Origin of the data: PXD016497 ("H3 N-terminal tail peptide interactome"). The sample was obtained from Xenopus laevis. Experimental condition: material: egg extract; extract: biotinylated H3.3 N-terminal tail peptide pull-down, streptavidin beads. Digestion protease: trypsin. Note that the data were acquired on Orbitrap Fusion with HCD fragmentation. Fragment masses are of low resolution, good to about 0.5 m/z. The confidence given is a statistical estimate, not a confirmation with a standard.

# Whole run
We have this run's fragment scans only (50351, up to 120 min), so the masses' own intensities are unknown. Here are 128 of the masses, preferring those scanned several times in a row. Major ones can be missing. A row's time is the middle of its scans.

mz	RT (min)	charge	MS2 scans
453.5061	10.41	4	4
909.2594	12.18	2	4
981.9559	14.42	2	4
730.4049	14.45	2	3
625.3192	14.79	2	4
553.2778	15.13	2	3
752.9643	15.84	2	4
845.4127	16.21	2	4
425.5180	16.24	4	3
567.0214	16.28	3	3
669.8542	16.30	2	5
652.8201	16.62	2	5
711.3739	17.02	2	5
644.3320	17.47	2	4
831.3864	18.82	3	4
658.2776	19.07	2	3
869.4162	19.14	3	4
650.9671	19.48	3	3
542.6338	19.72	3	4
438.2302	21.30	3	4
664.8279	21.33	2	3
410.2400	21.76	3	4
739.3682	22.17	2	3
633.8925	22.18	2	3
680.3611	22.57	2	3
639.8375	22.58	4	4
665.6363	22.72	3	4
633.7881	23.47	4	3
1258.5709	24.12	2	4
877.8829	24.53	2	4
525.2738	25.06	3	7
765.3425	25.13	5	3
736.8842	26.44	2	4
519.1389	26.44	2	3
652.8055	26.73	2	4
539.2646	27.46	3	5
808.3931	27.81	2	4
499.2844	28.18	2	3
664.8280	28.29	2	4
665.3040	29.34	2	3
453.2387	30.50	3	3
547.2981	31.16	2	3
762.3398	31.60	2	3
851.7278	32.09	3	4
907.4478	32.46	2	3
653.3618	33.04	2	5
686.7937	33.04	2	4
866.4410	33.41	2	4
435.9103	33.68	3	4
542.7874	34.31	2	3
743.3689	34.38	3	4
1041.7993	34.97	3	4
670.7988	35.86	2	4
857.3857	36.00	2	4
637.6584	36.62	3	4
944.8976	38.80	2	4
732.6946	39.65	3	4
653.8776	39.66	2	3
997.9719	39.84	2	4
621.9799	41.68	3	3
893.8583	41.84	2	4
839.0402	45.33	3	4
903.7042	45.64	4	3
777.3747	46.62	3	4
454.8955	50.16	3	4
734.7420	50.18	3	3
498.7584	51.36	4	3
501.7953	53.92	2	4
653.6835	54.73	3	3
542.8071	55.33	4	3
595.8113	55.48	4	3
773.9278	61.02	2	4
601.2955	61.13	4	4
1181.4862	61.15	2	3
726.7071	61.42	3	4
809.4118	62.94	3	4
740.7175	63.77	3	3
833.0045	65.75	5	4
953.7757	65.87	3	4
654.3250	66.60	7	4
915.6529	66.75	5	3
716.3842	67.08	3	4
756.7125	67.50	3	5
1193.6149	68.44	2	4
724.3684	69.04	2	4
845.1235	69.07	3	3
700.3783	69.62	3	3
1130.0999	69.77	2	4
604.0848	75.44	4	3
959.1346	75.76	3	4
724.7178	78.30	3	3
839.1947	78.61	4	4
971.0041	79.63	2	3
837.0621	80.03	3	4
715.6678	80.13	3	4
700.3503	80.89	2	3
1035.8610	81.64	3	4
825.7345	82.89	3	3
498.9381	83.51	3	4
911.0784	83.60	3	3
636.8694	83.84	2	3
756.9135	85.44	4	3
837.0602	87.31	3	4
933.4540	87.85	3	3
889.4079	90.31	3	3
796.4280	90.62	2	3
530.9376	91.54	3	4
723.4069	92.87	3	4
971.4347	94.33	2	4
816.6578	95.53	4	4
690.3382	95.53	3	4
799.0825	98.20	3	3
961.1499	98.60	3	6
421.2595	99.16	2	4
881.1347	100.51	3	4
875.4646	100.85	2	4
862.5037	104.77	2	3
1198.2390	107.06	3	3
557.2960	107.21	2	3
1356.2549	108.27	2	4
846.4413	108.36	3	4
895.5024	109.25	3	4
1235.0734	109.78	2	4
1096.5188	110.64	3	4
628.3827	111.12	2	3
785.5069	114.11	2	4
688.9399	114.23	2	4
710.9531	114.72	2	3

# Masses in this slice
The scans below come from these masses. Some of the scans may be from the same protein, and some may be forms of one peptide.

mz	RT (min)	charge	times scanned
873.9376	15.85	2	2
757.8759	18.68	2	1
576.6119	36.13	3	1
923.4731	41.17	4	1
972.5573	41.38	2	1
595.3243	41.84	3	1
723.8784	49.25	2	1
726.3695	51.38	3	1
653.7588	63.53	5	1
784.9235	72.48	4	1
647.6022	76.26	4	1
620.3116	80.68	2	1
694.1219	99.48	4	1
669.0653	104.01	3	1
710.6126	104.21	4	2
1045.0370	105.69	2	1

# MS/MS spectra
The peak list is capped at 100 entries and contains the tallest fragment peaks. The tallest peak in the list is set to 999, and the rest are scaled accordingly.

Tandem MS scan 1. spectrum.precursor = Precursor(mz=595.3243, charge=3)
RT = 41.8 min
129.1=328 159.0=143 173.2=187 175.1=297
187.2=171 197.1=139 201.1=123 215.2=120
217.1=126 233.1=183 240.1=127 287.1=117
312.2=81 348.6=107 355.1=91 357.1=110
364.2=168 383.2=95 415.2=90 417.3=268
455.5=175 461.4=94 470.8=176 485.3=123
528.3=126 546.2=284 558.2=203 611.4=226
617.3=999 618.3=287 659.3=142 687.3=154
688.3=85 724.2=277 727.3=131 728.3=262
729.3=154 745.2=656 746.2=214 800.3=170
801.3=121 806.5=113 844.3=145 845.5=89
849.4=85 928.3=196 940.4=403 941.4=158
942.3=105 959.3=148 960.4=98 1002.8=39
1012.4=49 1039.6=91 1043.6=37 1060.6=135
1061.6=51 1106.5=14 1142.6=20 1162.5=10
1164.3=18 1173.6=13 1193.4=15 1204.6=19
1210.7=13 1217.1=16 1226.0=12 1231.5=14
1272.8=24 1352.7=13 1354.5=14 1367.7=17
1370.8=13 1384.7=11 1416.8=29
Interpretation: TGQKPVLTDVQAELER [0.99]
Protein: Dynein light intermediate chain (dync1li1.L, Q7ZXE7)
Peaks accounted for:
617.3	y5
745.2	y6
940.4	b9
175.1	y1
618.3	y5 13C
546.2	y4
417.3	y3
728.3	y6-NH3
611.4	b6
746.2	y6 13C
470.8	b9++
941.4	b9 13C
729.3	y6-NH3 13C
959.3	y8
844.3	y7
159.0	b2
1060.6	y9
727.3	y6-H2O
528.3	y4-H2O
287.1	b3
960.4	y8 13C
1039.6	b10
415.2	b4
845.5	y7 13C
1061.6	y9 13C
1043.6	y9-NH3
1272.8	y11
1367.7	b13
1173.6	y10

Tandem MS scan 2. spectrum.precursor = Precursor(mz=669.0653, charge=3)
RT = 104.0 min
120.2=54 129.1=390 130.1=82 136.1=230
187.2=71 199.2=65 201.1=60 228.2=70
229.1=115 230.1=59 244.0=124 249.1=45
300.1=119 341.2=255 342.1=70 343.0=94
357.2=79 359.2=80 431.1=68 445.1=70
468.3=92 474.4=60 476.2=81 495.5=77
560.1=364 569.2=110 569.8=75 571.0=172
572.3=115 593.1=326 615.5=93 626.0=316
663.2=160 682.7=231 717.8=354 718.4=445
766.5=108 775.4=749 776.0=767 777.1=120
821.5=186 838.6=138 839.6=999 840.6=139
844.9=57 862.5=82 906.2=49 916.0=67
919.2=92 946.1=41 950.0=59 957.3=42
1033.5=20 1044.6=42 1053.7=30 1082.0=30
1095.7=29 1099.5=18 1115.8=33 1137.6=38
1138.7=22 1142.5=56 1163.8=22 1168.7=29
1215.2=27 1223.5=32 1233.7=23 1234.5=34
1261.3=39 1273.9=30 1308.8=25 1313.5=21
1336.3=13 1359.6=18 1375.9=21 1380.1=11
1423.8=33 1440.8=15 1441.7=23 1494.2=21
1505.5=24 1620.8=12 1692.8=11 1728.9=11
Interpretation: (ac)-ADVKDALLSVLPTIRVPR [0.99]
Protein: a variant or close relative of Ubiquitin carboxyl-terminal hydrolase (usp5.S, A0A8J0T4P2)
Peaks accounted for:
839.6	y15++
775.4	y14++
718.4	y13++
560.1	y15+++
593.1	y16+++
626.0	y11++
682.7	y12++
821.5	y7-NH3
571.0	b5
663.2	precursor-H2O+++
838.6	y7
300.1	a3
229.1	b2
569.2	y10++
766.5	y14-H2O++
476.2	y8++
916.0	b17++
201.1	a2
1137.6	y10
1233.7	y11-NH3
1138.7	y10 13C

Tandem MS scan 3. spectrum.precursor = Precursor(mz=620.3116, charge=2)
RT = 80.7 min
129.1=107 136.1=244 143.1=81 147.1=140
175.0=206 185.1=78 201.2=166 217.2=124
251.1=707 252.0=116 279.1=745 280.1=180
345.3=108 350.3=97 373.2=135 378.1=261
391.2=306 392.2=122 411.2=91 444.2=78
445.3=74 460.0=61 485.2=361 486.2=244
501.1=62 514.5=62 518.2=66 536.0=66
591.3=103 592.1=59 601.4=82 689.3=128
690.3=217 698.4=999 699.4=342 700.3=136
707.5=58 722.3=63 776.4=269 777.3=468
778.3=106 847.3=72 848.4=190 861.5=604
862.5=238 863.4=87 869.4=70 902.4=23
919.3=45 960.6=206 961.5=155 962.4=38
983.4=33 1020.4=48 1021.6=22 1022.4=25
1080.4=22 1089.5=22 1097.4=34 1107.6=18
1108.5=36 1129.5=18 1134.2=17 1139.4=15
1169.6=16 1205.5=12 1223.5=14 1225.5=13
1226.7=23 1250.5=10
Interpretation: no confident match

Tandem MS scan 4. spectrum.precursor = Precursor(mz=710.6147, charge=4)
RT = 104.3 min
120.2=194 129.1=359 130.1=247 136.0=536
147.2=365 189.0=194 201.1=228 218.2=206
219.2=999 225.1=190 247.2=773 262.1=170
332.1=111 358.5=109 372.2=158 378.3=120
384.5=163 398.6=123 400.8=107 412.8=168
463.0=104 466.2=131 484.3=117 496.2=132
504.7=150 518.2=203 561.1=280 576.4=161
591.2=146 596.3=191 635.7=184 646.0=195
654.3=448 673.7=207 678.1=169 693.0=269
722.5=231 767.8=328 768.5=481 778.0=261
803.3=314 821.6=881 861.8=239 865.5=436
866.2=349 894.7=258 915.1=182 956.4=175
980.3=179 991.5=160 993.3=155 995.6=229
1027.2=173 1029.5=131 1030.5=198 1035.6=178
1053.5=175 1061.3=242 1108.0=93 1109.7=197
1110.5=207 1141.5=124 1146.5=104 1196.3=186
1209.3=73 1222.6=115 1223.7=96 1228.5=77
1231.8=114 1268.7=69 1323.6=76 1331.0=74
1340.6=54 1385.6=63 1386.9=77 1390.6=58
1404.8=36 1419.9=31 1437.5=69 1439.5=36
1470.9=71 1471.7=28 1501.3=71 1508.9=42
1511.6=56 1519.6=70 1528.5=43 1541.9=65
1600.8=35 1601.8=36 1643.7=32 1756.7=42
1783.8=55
Interpretation: VFMGLSFKDENGEYLTQLIHDLAAK [0.99]
Protein: LOC100037176 protein (LOC100037176, A2VD69)
Peaks accounted for:
219.2	a2
821.6	y22+++
247.2	b2
136.0	Imm-Y
654.3	y6
865.5	y23+++
147.2	y1
129.1	y1-H2O
866.2	b15++
218.2	y2
1109.7	y10
120.2	Imm-F
384.5	y7++
991.5	y9-NH3
1029.5	y18++
378.3	b3
1222.6	y11 or y22-H2O++
1231.8	y22++
463.0	y12+++
1146.5	y20++
1268.7	b11
1601.8	b14-NH3 13C
1600.8	b14-NH3

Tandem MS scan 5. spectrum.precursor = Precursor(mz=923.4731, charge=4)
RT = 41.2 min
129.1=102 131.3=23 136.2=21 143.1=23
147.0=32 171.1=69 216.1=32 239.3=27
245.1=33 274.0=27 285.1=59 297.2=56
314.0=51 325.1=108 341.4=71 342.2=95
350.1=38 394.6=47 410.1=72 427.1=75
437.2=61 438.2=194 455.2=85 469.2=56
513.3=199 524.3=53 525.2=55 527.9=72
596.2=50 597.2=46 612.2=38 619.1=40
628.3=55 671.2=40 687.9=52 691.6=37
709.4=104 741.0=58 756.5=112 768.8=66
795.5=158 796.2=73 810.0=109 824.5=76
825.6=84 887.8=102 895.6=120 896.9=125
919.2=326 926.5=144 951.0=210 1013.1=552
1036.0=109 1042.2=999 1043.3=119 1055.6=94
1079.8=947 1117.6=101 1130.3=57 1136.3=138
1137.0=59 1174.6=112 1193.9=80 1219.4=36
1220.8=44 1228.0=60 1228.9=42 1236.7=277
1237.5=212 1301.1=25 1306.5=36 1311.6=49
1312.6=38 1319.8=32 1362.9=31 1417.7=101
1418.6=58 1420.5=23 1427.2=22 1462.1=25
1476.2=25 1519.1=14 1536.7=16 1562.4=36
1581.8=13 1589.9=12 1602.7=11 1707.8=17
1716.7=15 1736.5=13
Interpretation: LGNGLLSGEYSKPALEKDNDTAPEHKGLQDGIAPR [0.99]
Protein: Ubiquitin carboxyl-terminal hydrolase (usp5.S, A0A8J0T4P2)
Peaks accounted for:
1042.2	y29+++
1079.8	y30+++
1013.1	y28+++
919.2	precursor-H2O++++
1236.7	y23++
951.0	y26+++
513.3	y5
438.2	b5-NH3 or y4-H2O
795.5	y15++
926.5	y9
1136.3	y32+++
896.9	y25+++
1174.6	y11-NH3 or y33+++
756.5	y7
1036.0	y29-H2O+++
325.1	b4-NH3 or y3-H2O
709.4	y13++
1117.6	y31+++
1417.7	y13
342.2	b4
455.2	b5
824.5	b9-NH3
527.9	y10++
171.1	b2
285.1	b3
1418.6	y13 13C
628.3	y6
1562.4	y29++
136.2	Imm-Y
1589.9	y15

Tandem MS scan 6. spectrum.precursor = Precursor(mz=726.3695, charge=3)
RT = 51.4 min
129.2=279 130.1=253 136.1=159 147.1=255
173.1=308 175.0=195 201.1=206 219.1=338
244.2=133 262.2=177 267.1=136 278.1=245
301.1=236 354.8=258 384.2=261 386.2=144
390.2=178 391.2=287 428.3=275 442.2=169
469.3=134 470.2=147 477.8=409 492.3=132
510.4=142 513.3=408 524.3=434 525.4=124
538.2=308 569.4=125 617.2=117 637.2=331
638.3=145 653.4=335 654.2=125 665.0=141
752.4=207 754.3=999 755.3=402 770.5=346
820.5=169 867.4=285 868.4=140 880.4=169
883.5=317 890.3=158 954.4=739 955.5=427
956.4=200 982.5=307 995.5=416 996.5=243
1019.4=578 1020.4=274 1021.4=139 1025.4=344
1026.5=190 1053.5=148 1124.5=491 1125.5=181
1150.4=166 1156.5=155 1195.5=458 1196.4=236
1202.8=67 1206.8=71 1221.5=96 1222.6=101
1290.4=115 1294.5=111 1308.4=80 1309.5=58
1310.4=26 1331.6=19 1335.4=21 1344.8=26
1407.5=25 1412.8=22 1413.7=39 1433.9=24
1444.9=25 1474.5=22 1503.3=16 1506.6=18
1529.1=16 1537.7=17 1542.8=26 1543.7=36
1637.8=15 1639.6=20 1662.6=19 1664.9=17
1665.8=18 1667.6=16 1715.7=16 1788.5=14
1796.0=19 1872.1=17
Interpretation: FVHEKEIVAEDDQVFLMK [0.99]
Protein: Dynein light intermediate chain (dync1li1.L, Q7ZXE7)
Peaks accounted for:
1124.5	y9
1195.5	y10
995.5	y8
513.3	b4
770.5	b6
219.1	a2
637.2	y5
883.5	b7
538.2	y4
982.5	b8
391.2	y3
129.2	y1-H2O
384.2	b3
147.1	y1
278.1	y2
996.5	y8 13C
1196.4	y10 13C
752.4	b6-H2O
1125.5	y9 13C
820.5	b14++
880.4	y7
442.2	b7++
1053.5	b9
638.3	y5 13C
386.2	b6++
1294.5	y11
1407.5	y12
1412.8	b12
1665.8	y14 13C
1664.9	y14

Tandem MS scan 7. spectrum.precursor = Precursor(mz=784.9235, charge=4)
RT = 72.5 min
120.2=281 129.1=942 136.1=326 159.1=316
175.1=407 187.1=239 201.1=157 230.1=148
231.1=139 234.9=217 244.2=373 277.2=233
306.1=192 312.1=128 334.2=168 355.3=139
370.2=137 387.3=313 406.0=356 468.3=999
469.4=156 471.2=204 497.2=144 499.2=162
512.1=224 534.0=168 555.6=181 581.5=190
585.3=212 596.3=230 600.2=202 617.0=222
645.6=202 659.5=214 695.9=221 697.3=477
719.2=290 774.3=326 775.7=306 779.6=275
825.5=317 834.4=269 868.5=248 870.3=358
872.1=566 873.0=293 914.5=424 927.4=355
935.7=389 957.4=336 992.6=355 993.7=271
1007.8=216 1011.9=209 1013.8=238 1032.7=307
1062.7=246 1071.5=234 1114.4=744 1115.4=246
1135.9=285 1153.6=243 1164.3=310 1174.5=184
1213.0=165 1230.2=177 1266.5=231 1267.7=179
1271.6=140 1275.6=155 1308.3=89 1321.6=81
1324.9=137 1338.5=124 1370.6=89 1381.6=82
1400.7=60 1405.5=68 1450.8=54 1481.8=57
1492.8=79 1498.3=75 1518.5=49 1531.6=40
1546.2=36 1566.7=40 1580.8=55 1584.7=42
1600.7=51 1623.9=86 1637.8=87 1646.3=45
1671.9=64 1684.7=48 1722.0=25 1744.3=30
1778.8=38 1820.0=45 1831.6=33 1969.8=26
Interpretation: IGILHENFQTLKPEDTFEDVITKPPVR [0.99]
Protein: Dynein light intermediate chain (dync1li1.L, Q7ZXE7)
Peaks accounted for:
468.3	y4
1114.4	b19++
872.1	y15++
697.3	y6
914.5	y23+++
175.1	y1
935.7	y16++
406.0	y7++
992.6	y17++ or b17++
825.5	y21+++
1164.3	b20++
120.2	Imm-F
868.5	b15++ or y22+++
1153.6	y10 or b10
1266.5	b11
596.3	y5
695.9	y18+++
234.9	y4++
1267.7	b11 13C
469.4	y4 13C
1271.6	b22++
1370.6	y23++
1481.8	b26++
1820.0	b16-NH3

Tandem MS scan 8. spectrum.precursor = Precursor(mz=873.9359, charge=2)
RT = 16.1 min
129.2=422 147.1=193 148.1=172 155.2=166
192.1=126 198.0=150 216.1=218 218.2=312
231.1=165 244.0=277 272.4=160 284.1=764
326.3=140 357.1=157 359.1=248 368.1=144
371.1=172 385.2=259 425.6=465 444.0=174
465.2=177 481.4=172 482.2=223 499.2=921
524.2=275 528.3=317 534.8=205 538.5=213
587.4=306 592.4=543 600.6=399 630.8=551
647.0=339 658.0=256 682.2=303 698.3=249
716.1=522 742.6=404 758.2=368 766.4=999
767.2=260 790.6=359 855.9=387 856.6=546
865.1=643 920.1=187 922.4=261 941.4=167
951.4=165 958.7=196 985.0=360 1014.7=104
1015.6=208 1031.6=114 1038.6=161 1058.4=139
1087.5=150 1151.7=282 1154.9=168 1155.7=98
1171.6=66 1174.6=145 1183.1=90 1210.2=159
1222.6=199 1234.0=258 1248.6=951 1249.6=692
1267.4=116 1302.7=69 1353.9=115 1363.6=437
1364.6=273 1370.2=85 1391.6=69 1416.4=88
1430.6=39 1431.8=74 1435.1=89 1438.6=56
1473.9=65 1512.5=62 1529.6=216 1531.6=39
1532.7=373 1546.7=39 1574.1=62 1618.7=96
Interpretation: KSPADPTQDFNTQVAK [0.99]
Protein: Ubiquitin carboxyl-terminal hydrolase (usp5.S, A0A8J0T4P2)
Peaks accounted for:
766.4	y14++
1248.6	y11
499.2	b5
1249.6	y11 13C
865.1	precursor-H2O++
716.1	b13++
1363.6	y12
218.2	y2
682.2	y12++
1151.7	y10
1364.6	y12 13C
922.4	y8
482.2	b5-NH3
216.1	b2
1529.6	b14
147.1	y1
481.4	b5-H2O
198.0	b2-H2O
1087.5	b10
1618.7	y15
1302.7	b12
1512.5	b14-NH3
1531.6	y14
1430.6	b13

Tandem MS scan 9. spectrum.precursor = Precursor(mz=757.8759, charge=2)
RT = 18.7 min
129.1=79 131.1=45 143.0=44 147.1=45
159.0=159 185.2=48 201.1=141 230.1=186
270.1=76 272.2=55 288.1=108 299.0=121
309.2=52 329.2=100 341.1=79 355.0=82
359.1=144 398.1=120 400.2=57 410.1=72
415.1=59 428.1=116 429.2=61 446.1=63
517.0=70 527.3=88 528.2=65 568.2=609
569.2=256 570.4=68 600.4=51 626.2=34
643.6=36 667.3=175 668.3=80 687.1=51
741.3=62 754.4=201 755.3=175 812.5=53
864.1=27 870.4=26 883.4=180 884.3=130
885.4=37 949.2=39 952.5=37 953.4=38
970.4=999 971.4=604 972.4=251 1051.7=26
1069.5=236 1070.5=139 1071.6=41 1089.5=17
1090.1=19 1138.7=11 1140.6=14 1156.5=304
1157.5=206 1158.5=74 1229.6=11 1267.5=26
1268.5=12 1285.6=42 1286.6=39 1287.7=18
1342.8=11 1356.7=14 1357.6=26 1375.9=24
Interpretation: SAAESVSESVPAAGPR [0.99]
Protein: Ubiquitin carboxyl-terminal hydrolase (usp5.S, A0A8J0T4P2)
Peaks accounted for:
970.4	y10
568.2	y6
971.4	y10 13C
1156.5	y12
569.2	y6 13C
1069.5	y11
1157.5	y12 13C
754.4	y8
230.1	b3
883.4	y9
667.3	y7
159.0	b2
359.1	b4
1070.5	y11 13C
884.3	y9 13C
428.1	b5-H2O
329.2	y3
527.3	b6-H2O
668.3	y7 13C
341.1	b4-H2O
446.1	b5
400.2	y4
272.2	y2
131.1	a2
1285.6	y13
1286.6	y13 13C
953.4	y10-NH3
952.5	y10-H2O
1267.5	y13-H2O

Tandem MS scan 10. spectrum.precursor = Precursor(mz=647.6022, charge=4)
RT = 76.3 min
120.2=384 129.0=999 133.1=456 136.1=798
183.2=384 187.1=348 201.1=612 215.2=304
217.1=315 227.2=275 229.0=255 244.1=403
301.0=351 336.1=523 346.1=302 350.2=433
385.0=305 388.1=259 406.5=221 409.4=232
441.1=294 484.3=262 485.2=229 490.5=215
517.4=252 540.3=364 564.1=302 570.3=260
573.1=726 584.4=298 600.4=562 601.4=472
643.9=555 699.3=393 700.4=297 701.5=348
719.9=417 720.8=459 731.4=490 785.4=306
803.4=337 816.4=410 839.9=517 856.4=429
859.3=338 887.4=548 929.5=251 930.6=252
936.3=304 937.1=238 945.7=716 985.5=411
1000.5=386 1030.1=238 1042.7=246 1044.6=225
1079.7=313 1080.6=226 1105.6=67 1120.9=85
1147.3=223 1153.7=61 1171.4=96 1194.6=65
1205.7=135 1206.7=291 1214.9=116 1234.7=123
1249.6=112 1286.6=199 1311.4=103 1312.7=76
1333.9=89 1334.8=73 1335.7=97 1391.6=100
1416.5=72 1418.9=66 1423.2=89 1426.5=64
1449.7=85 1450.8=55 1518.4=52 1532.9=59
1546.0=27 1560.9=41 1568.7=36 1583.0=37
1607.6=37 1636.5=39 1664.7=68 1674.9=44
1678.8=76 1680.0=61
Interpretation: LEKNDVPITEDQYLLDALELKK [0.99]
Protein: LOC100037176 protein (LOC100037176, A2VD69)
Peaks accounted for:
129.0	y1-H2O
136.1	Imm-Y
600.4	b5
839.9	y14++
350.2	b6++
816.4	y7
699.3	b6
301.0	b5++
701.5	y6
215.2	a2
570.3	b10++
388.1	y3
517.4	y4
929.5	y8
1042.7	y9
1205.7	y10
1333.9	y11
1678.8	y14
1334.8	y11 13C
1680.0	y14 13C
1560.9	y13-NH3

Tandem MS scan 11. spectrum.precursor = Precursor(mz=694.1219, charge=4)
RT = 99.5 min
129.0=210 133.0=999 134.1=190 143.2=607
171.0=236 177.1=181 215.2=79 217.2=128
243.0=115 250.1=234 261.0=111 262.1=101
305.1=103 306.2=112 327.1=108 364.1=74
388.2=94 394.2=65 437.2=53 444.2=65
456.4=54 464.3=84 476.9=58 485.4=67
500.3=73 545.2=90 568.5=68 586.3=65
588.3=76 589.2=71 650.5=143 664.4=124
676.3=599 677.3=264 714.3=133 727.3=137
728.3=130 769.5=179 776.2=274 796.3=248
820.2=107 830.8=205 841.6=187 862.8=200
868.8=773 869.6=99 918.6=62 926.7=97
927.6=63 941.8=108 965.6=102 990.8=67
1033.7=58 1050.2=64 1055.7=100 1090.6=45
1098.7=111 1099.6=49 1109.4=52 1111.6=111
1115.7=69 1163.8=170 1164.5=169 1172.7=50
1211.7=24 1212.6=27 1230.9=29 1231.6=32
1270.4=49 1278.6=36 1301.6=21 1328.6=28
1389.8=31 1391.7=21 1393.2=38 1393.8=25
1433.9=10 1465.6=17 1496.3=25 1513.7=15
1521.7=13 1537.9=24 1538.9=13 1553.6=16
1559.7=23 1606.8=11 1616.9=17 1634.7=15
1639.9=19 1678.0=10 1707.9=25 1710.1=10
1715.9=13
Interpretation: AVNYSELDKDTPNDLEKLINQLIK [0.99]
Protein: Proliferation-associated SNF2-like protein (XELAEV_18034801mg, A0A974HBG5)
Peaks accounted for:
868.8	y22+++
143.2	a2
776.2	y20+++
171.0	b2
129.0	y1-H2O
830.8	y21+++
841.6	y7
769.5	y13++
1163.8	y20++
664.4	b6
243.0	y2-NH3
1111.6	y19-NH3++ or y19-H2O++
1098.7	y9
941.8	y16++
820.2	y14++
1055.7	y18++
568.5	b10++
485.4	y8++
1099.6	y9 13C
1537.9	y13
1211.7	y10
1538.9	y13 13C

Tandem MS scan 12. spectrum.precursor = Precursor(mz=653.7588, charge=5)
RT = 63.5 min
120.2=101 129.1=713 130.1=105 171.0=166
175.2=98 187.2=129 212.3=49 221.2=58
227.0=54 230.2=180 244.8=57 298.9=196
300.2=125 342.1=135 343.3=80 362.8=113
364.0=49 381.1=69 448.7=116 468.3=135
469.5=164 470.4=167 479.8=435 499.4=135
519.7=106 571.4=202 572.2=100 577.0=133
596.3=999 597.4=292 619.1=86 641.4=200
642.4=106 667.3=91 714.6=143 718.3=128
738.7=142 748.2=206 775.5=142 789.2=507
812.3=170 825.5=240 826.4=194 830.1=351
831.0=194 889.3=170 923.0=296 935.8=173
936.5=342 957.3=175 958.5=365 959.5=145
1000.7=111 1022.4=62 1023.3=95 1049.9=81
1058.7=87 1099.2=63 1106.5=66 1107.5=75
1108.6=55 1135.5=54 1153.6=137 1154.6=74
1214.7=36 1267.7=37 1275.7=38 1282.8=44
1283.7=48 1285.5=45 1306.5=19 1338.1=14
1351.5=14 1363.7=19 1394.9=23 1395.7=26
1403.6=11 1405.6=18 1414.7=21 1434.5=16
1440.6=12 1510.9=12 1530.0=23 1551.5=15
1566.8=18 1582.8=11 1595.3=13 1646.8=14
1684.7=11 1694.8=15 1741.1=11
Relative to scan 7, the neutral mass is about 128.09 Da heavier. Shifted by that mass, divided by the ion's charge: scan 7's b11 to 1394.9 (b12 here), y4 to 596.3 (y5 here), y4++ to 298.9 (y5++ here), y6 to 825.5 (y7 here), y15++ to 935.8 (y16++ here).
Interpretation: IGILHENFQTLKPEDTFEDVITKPPVRK [0.99]
Protein: Dynein light intermediate chain (dync1li1.L, Q7ZXE7)
Peaks accounted for:
596.3	y5
129.1	y1-H2O
830.1	y21+++
923.0	b24+++
597.4	y5 13C
825.5	y7
641.4	y11++
298.9	y5++
935.8	y16++
171.0	b2
738.7	y19+++
1153.6	b10
499.4	y4
577.0	y10++ or b10++
362.8	y6++
120.2	Imm-F
667.3	y17+++
1107.5	y19++
1154.6	b10 13C
1530.0	y13
1394.9	b12

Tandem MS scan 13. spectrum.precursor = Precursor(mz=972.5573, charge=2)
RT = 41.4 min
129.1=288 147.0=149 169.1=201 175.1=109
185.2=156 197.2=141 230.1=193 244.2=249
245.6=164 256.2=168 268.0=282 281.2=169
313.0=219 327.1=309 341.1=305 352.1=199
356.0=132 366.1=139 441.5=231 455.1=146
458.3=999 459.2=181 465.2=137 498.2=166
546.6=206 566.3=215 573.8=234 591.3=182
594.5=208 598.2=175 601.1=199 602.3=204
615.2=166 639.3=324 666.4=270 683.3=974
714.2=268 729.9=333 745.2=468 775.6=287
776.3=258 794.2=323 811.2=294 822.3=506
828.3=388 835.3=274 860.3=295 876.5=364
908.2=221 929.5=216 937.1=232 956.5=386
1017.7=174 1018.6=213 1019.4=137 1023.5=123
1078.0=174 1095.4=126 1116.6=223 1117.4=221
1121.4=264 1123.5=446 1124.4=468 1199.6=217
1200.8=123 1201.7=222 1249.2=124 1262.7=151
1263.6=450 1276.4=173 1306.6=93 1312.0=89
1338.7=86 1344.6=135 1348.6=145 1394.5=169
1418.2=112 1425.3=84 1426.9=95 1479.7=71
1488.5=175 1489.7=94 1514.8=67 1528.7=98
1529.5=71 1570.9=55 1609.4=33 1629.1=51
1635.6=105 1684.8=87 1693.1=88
Interpretation: not identified

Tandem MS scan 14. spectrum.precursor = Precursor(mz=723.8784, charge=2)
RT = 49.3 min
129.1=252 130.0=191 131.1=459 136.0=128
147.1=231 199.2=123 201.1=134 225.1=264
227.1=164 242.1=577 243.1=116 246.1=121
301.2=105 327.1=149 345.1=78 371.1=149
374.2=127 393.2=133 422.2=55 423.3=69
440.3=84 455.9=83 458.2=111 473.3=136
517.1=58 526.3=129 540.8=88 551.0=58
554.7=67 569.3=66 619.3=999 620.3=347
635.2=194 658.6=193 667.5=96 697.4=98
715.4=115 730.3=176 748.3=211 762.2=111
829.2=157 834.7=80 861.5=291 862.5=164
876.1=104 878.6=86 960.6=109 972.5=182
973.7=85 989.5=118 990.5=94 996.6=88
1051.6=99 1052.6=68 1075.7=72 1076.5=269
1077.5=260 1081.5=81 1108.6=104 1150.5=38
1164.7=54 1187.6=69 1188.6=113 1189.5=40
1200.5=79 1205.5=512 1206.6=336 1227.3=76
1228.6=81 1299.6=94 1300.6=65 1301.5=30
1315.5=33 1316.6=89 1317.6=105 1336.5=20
Interpretation: LQESQLEPEFVK [0.99]
Protein: LOC100037176 protein (LOC100037176, A2VD69)
Peaks accounted for:
619.3	y5
242.1	b2
1205.5	y10
620.3	y5 13C
1206.6	y10 13C
861.5	y7
1076.5	y9
225.1	b2-NH3
129.1	y1-H2O
147.1	y1
748.3	y6
730.3	y6-H2O
862.5	y7 13C
371.1	b3
393.2	y3
246.1	y2
989.5	y8
458.2	b4
667.5	y11++
990.5	y8 13C
1316.6	y11-NH3
1187.6	y10-H2O
569.3	b5-NH3
1300.6	b11
422.2	y7-H2O++
1315.5	y11-H2O
1301.5	b11 13C

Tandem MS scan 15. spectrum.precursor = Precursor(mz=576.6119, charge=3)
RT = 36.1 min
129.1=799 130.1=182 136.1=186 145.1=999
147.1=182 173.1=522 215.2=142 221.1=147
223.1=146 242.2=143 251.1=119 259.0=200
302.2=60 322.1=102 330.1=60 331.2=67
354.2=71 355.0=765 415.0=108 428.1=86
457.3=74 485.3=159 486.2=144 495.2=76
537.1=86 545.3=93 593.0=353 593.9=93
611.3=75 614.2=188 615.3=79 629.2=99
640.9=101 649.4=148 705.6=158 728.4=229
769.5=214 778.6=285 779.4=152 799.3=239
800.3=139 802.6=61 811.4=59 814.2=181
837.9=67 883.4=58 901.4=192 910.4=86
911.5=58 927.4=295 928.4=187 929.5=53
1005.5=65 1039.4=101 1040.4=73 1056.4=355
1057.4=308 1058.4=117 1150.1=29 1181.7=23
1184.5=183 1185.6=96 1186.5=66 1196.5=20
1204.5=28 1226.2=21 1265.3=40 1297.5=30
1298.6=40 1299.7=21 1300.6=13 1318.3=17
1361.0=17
Interpretation: TAEELKEQANEYFR [0.99]
Protein: Serine/threonine-protein phosphatase (XELAEV_18039051mg, A0A974C724)
Peaks accounted for:
145.1	a2
173.1	b2
1056.4	y8
593.0	y9++
927.4	y7
778.6	y12++
799.3	y6
728.4	y5
769.5	y12-H2O++
614.2	y4
928.4	y7 13C
136.1	Imm-Y
1184.5	y9
814.2	y13++
485.3	y3
649.4	y10++
800.3	y6 13C
322.1	y2
1039.4	y8-NH3
1185.6	y9 13C
615.3	y4 13C
1040.4	y8-NH3 13C
302.2	b3
1297.5	y10

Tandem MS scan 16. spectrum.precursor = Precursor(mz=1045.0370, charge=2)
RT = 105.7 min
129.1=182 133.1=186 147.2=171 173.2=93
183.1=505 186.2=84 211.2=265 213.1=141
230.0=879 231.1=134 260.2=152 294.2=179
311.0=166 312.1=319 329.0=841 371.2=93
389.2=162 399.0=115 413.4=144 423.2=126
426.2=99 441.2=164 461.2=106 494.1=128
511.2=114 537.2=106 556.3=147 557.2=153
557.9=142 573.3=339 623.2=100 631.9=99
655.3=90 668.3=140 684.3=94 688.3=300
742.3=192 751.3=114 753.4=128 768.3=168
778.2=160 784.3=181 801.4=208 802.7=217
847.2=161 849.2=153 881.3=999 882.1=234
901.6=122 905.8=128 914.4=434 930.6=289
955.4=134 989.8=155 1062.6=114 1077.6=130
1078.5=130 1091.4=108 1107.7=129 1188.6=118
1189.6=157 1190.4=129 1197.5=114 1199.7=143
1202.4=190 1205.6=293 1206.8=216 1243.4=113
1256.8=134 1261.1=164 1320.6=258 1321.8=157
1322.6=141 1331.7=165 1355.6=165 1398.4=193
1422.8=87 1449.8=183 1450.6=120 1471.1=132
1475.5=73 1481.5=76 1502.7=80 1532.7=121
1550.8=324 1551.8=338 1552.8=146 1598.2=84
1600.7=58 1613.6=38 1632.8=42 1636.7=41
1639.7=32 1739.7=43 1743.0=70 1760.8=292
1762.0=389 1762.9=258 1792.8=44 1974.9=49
Interpretation: NDVPITEDQYLLDALELK [0.99]
Protein: LOC100037176 protein (LOC100037176, A2VD69)
Peaks accounted for:
881.3	y15++
230.0	b2
329.0	b3
914.4	y8
1762.0	y15 13C
573.3	y5
1551.8	y13 13C
1550.8	y13
312.1	b3-NH3
688.3	y6
1205.6	y10
1760.8	y15
930.6	y16++
1320.6	y11
801.4	y7
1449.8	y12
129.1	y1-H2O
147.2	y1
311.0	b3-H2O
389.2	y3
1321.8	y11 13C
260.2	y2
556.3	y5-NH3
1077.6	y9
1532.7	y13-H2O
1450.6	y12 13C
1188.6	y10-NH3
751.3	b7-H2O
511.2	a5
623.2	b6-NH3
426.2	b4
371.2	y3-H2O
1743.0	y15-H2O
1974.9	y17

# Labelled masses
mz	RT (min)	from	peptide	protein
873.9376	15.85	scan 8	KSPADPTQDFNTQVAK	usp5.S
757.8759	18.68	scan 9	SAAESVSESVPAAGPR	usp5.S
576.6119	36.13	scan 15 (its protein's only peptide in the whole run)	TAEELKEQANEYFR	Serine/threonine-protein phosphatase (A0A974C724) (rests on one peptide)
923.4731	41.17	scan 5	LGNGLLSGEYSKPALEKDNDTAPEHKGLQDGIAPR	usp5.S
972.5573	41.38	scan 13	unlabelled	-
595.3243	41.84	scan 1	TGQKPVLTDVQAELER	dync1li1.L
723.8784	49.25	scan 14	LQESQLEPEFVK	LOC100037176 protein (A2VD69)
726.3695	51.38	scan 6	FVHEKEIVAEDDQVFLMK	dync1li1.L
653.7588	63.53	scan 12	IGILHENFQTLKPEDTFEDVITKPPVRK	dync1li1.L
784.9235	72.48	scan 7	IGILHENFQTLKPEDTFEDVITKPPVR	dync1li1.L
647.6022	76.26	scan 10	LEKNDVPITEDQYLLDALELKK	LOC100037176 protein (A2VD69)
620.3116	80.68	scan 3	unlabelled	-
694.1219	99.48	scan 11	AVNYSELDKDTPNDLEKLINQLIK	Proliferation-associated SNF2-like protein (A0A974HBG5)
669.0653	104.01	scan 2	(ac)-ADVKDALLSVLPTIRVPR	a variant or close relative of usp5.S
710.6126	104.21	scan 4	VFMGLSFKDENGEYLTQLIHDLAAK	LOC100037176 protein (A2VD69)
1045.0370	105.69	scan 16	NDVPITEDQYLLDALELK	LOC100037176 protein (A2VD69)

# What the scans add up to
- Scans 1, 6, 7 and 12: 4 peptides of Dynein light intermediate chain (dync1li1.L, Q7ZXE7). These scans cover residues 322-367 and 471-486 of its 508 residues.
- Scans 2, 5, 8 and 9: 4 peptides of Ubiquitin carboxyl-terminal hydrolase (usp5.S, A0A8J0T4P2) or of its close relatives.
- Scans 4, 10, 14 and 16: 4 peptides of LOC100037176 protein (LOC100037176, A2VD69). These scans cover residues 185-206, 250-261 and 365-389 of its 611 residues.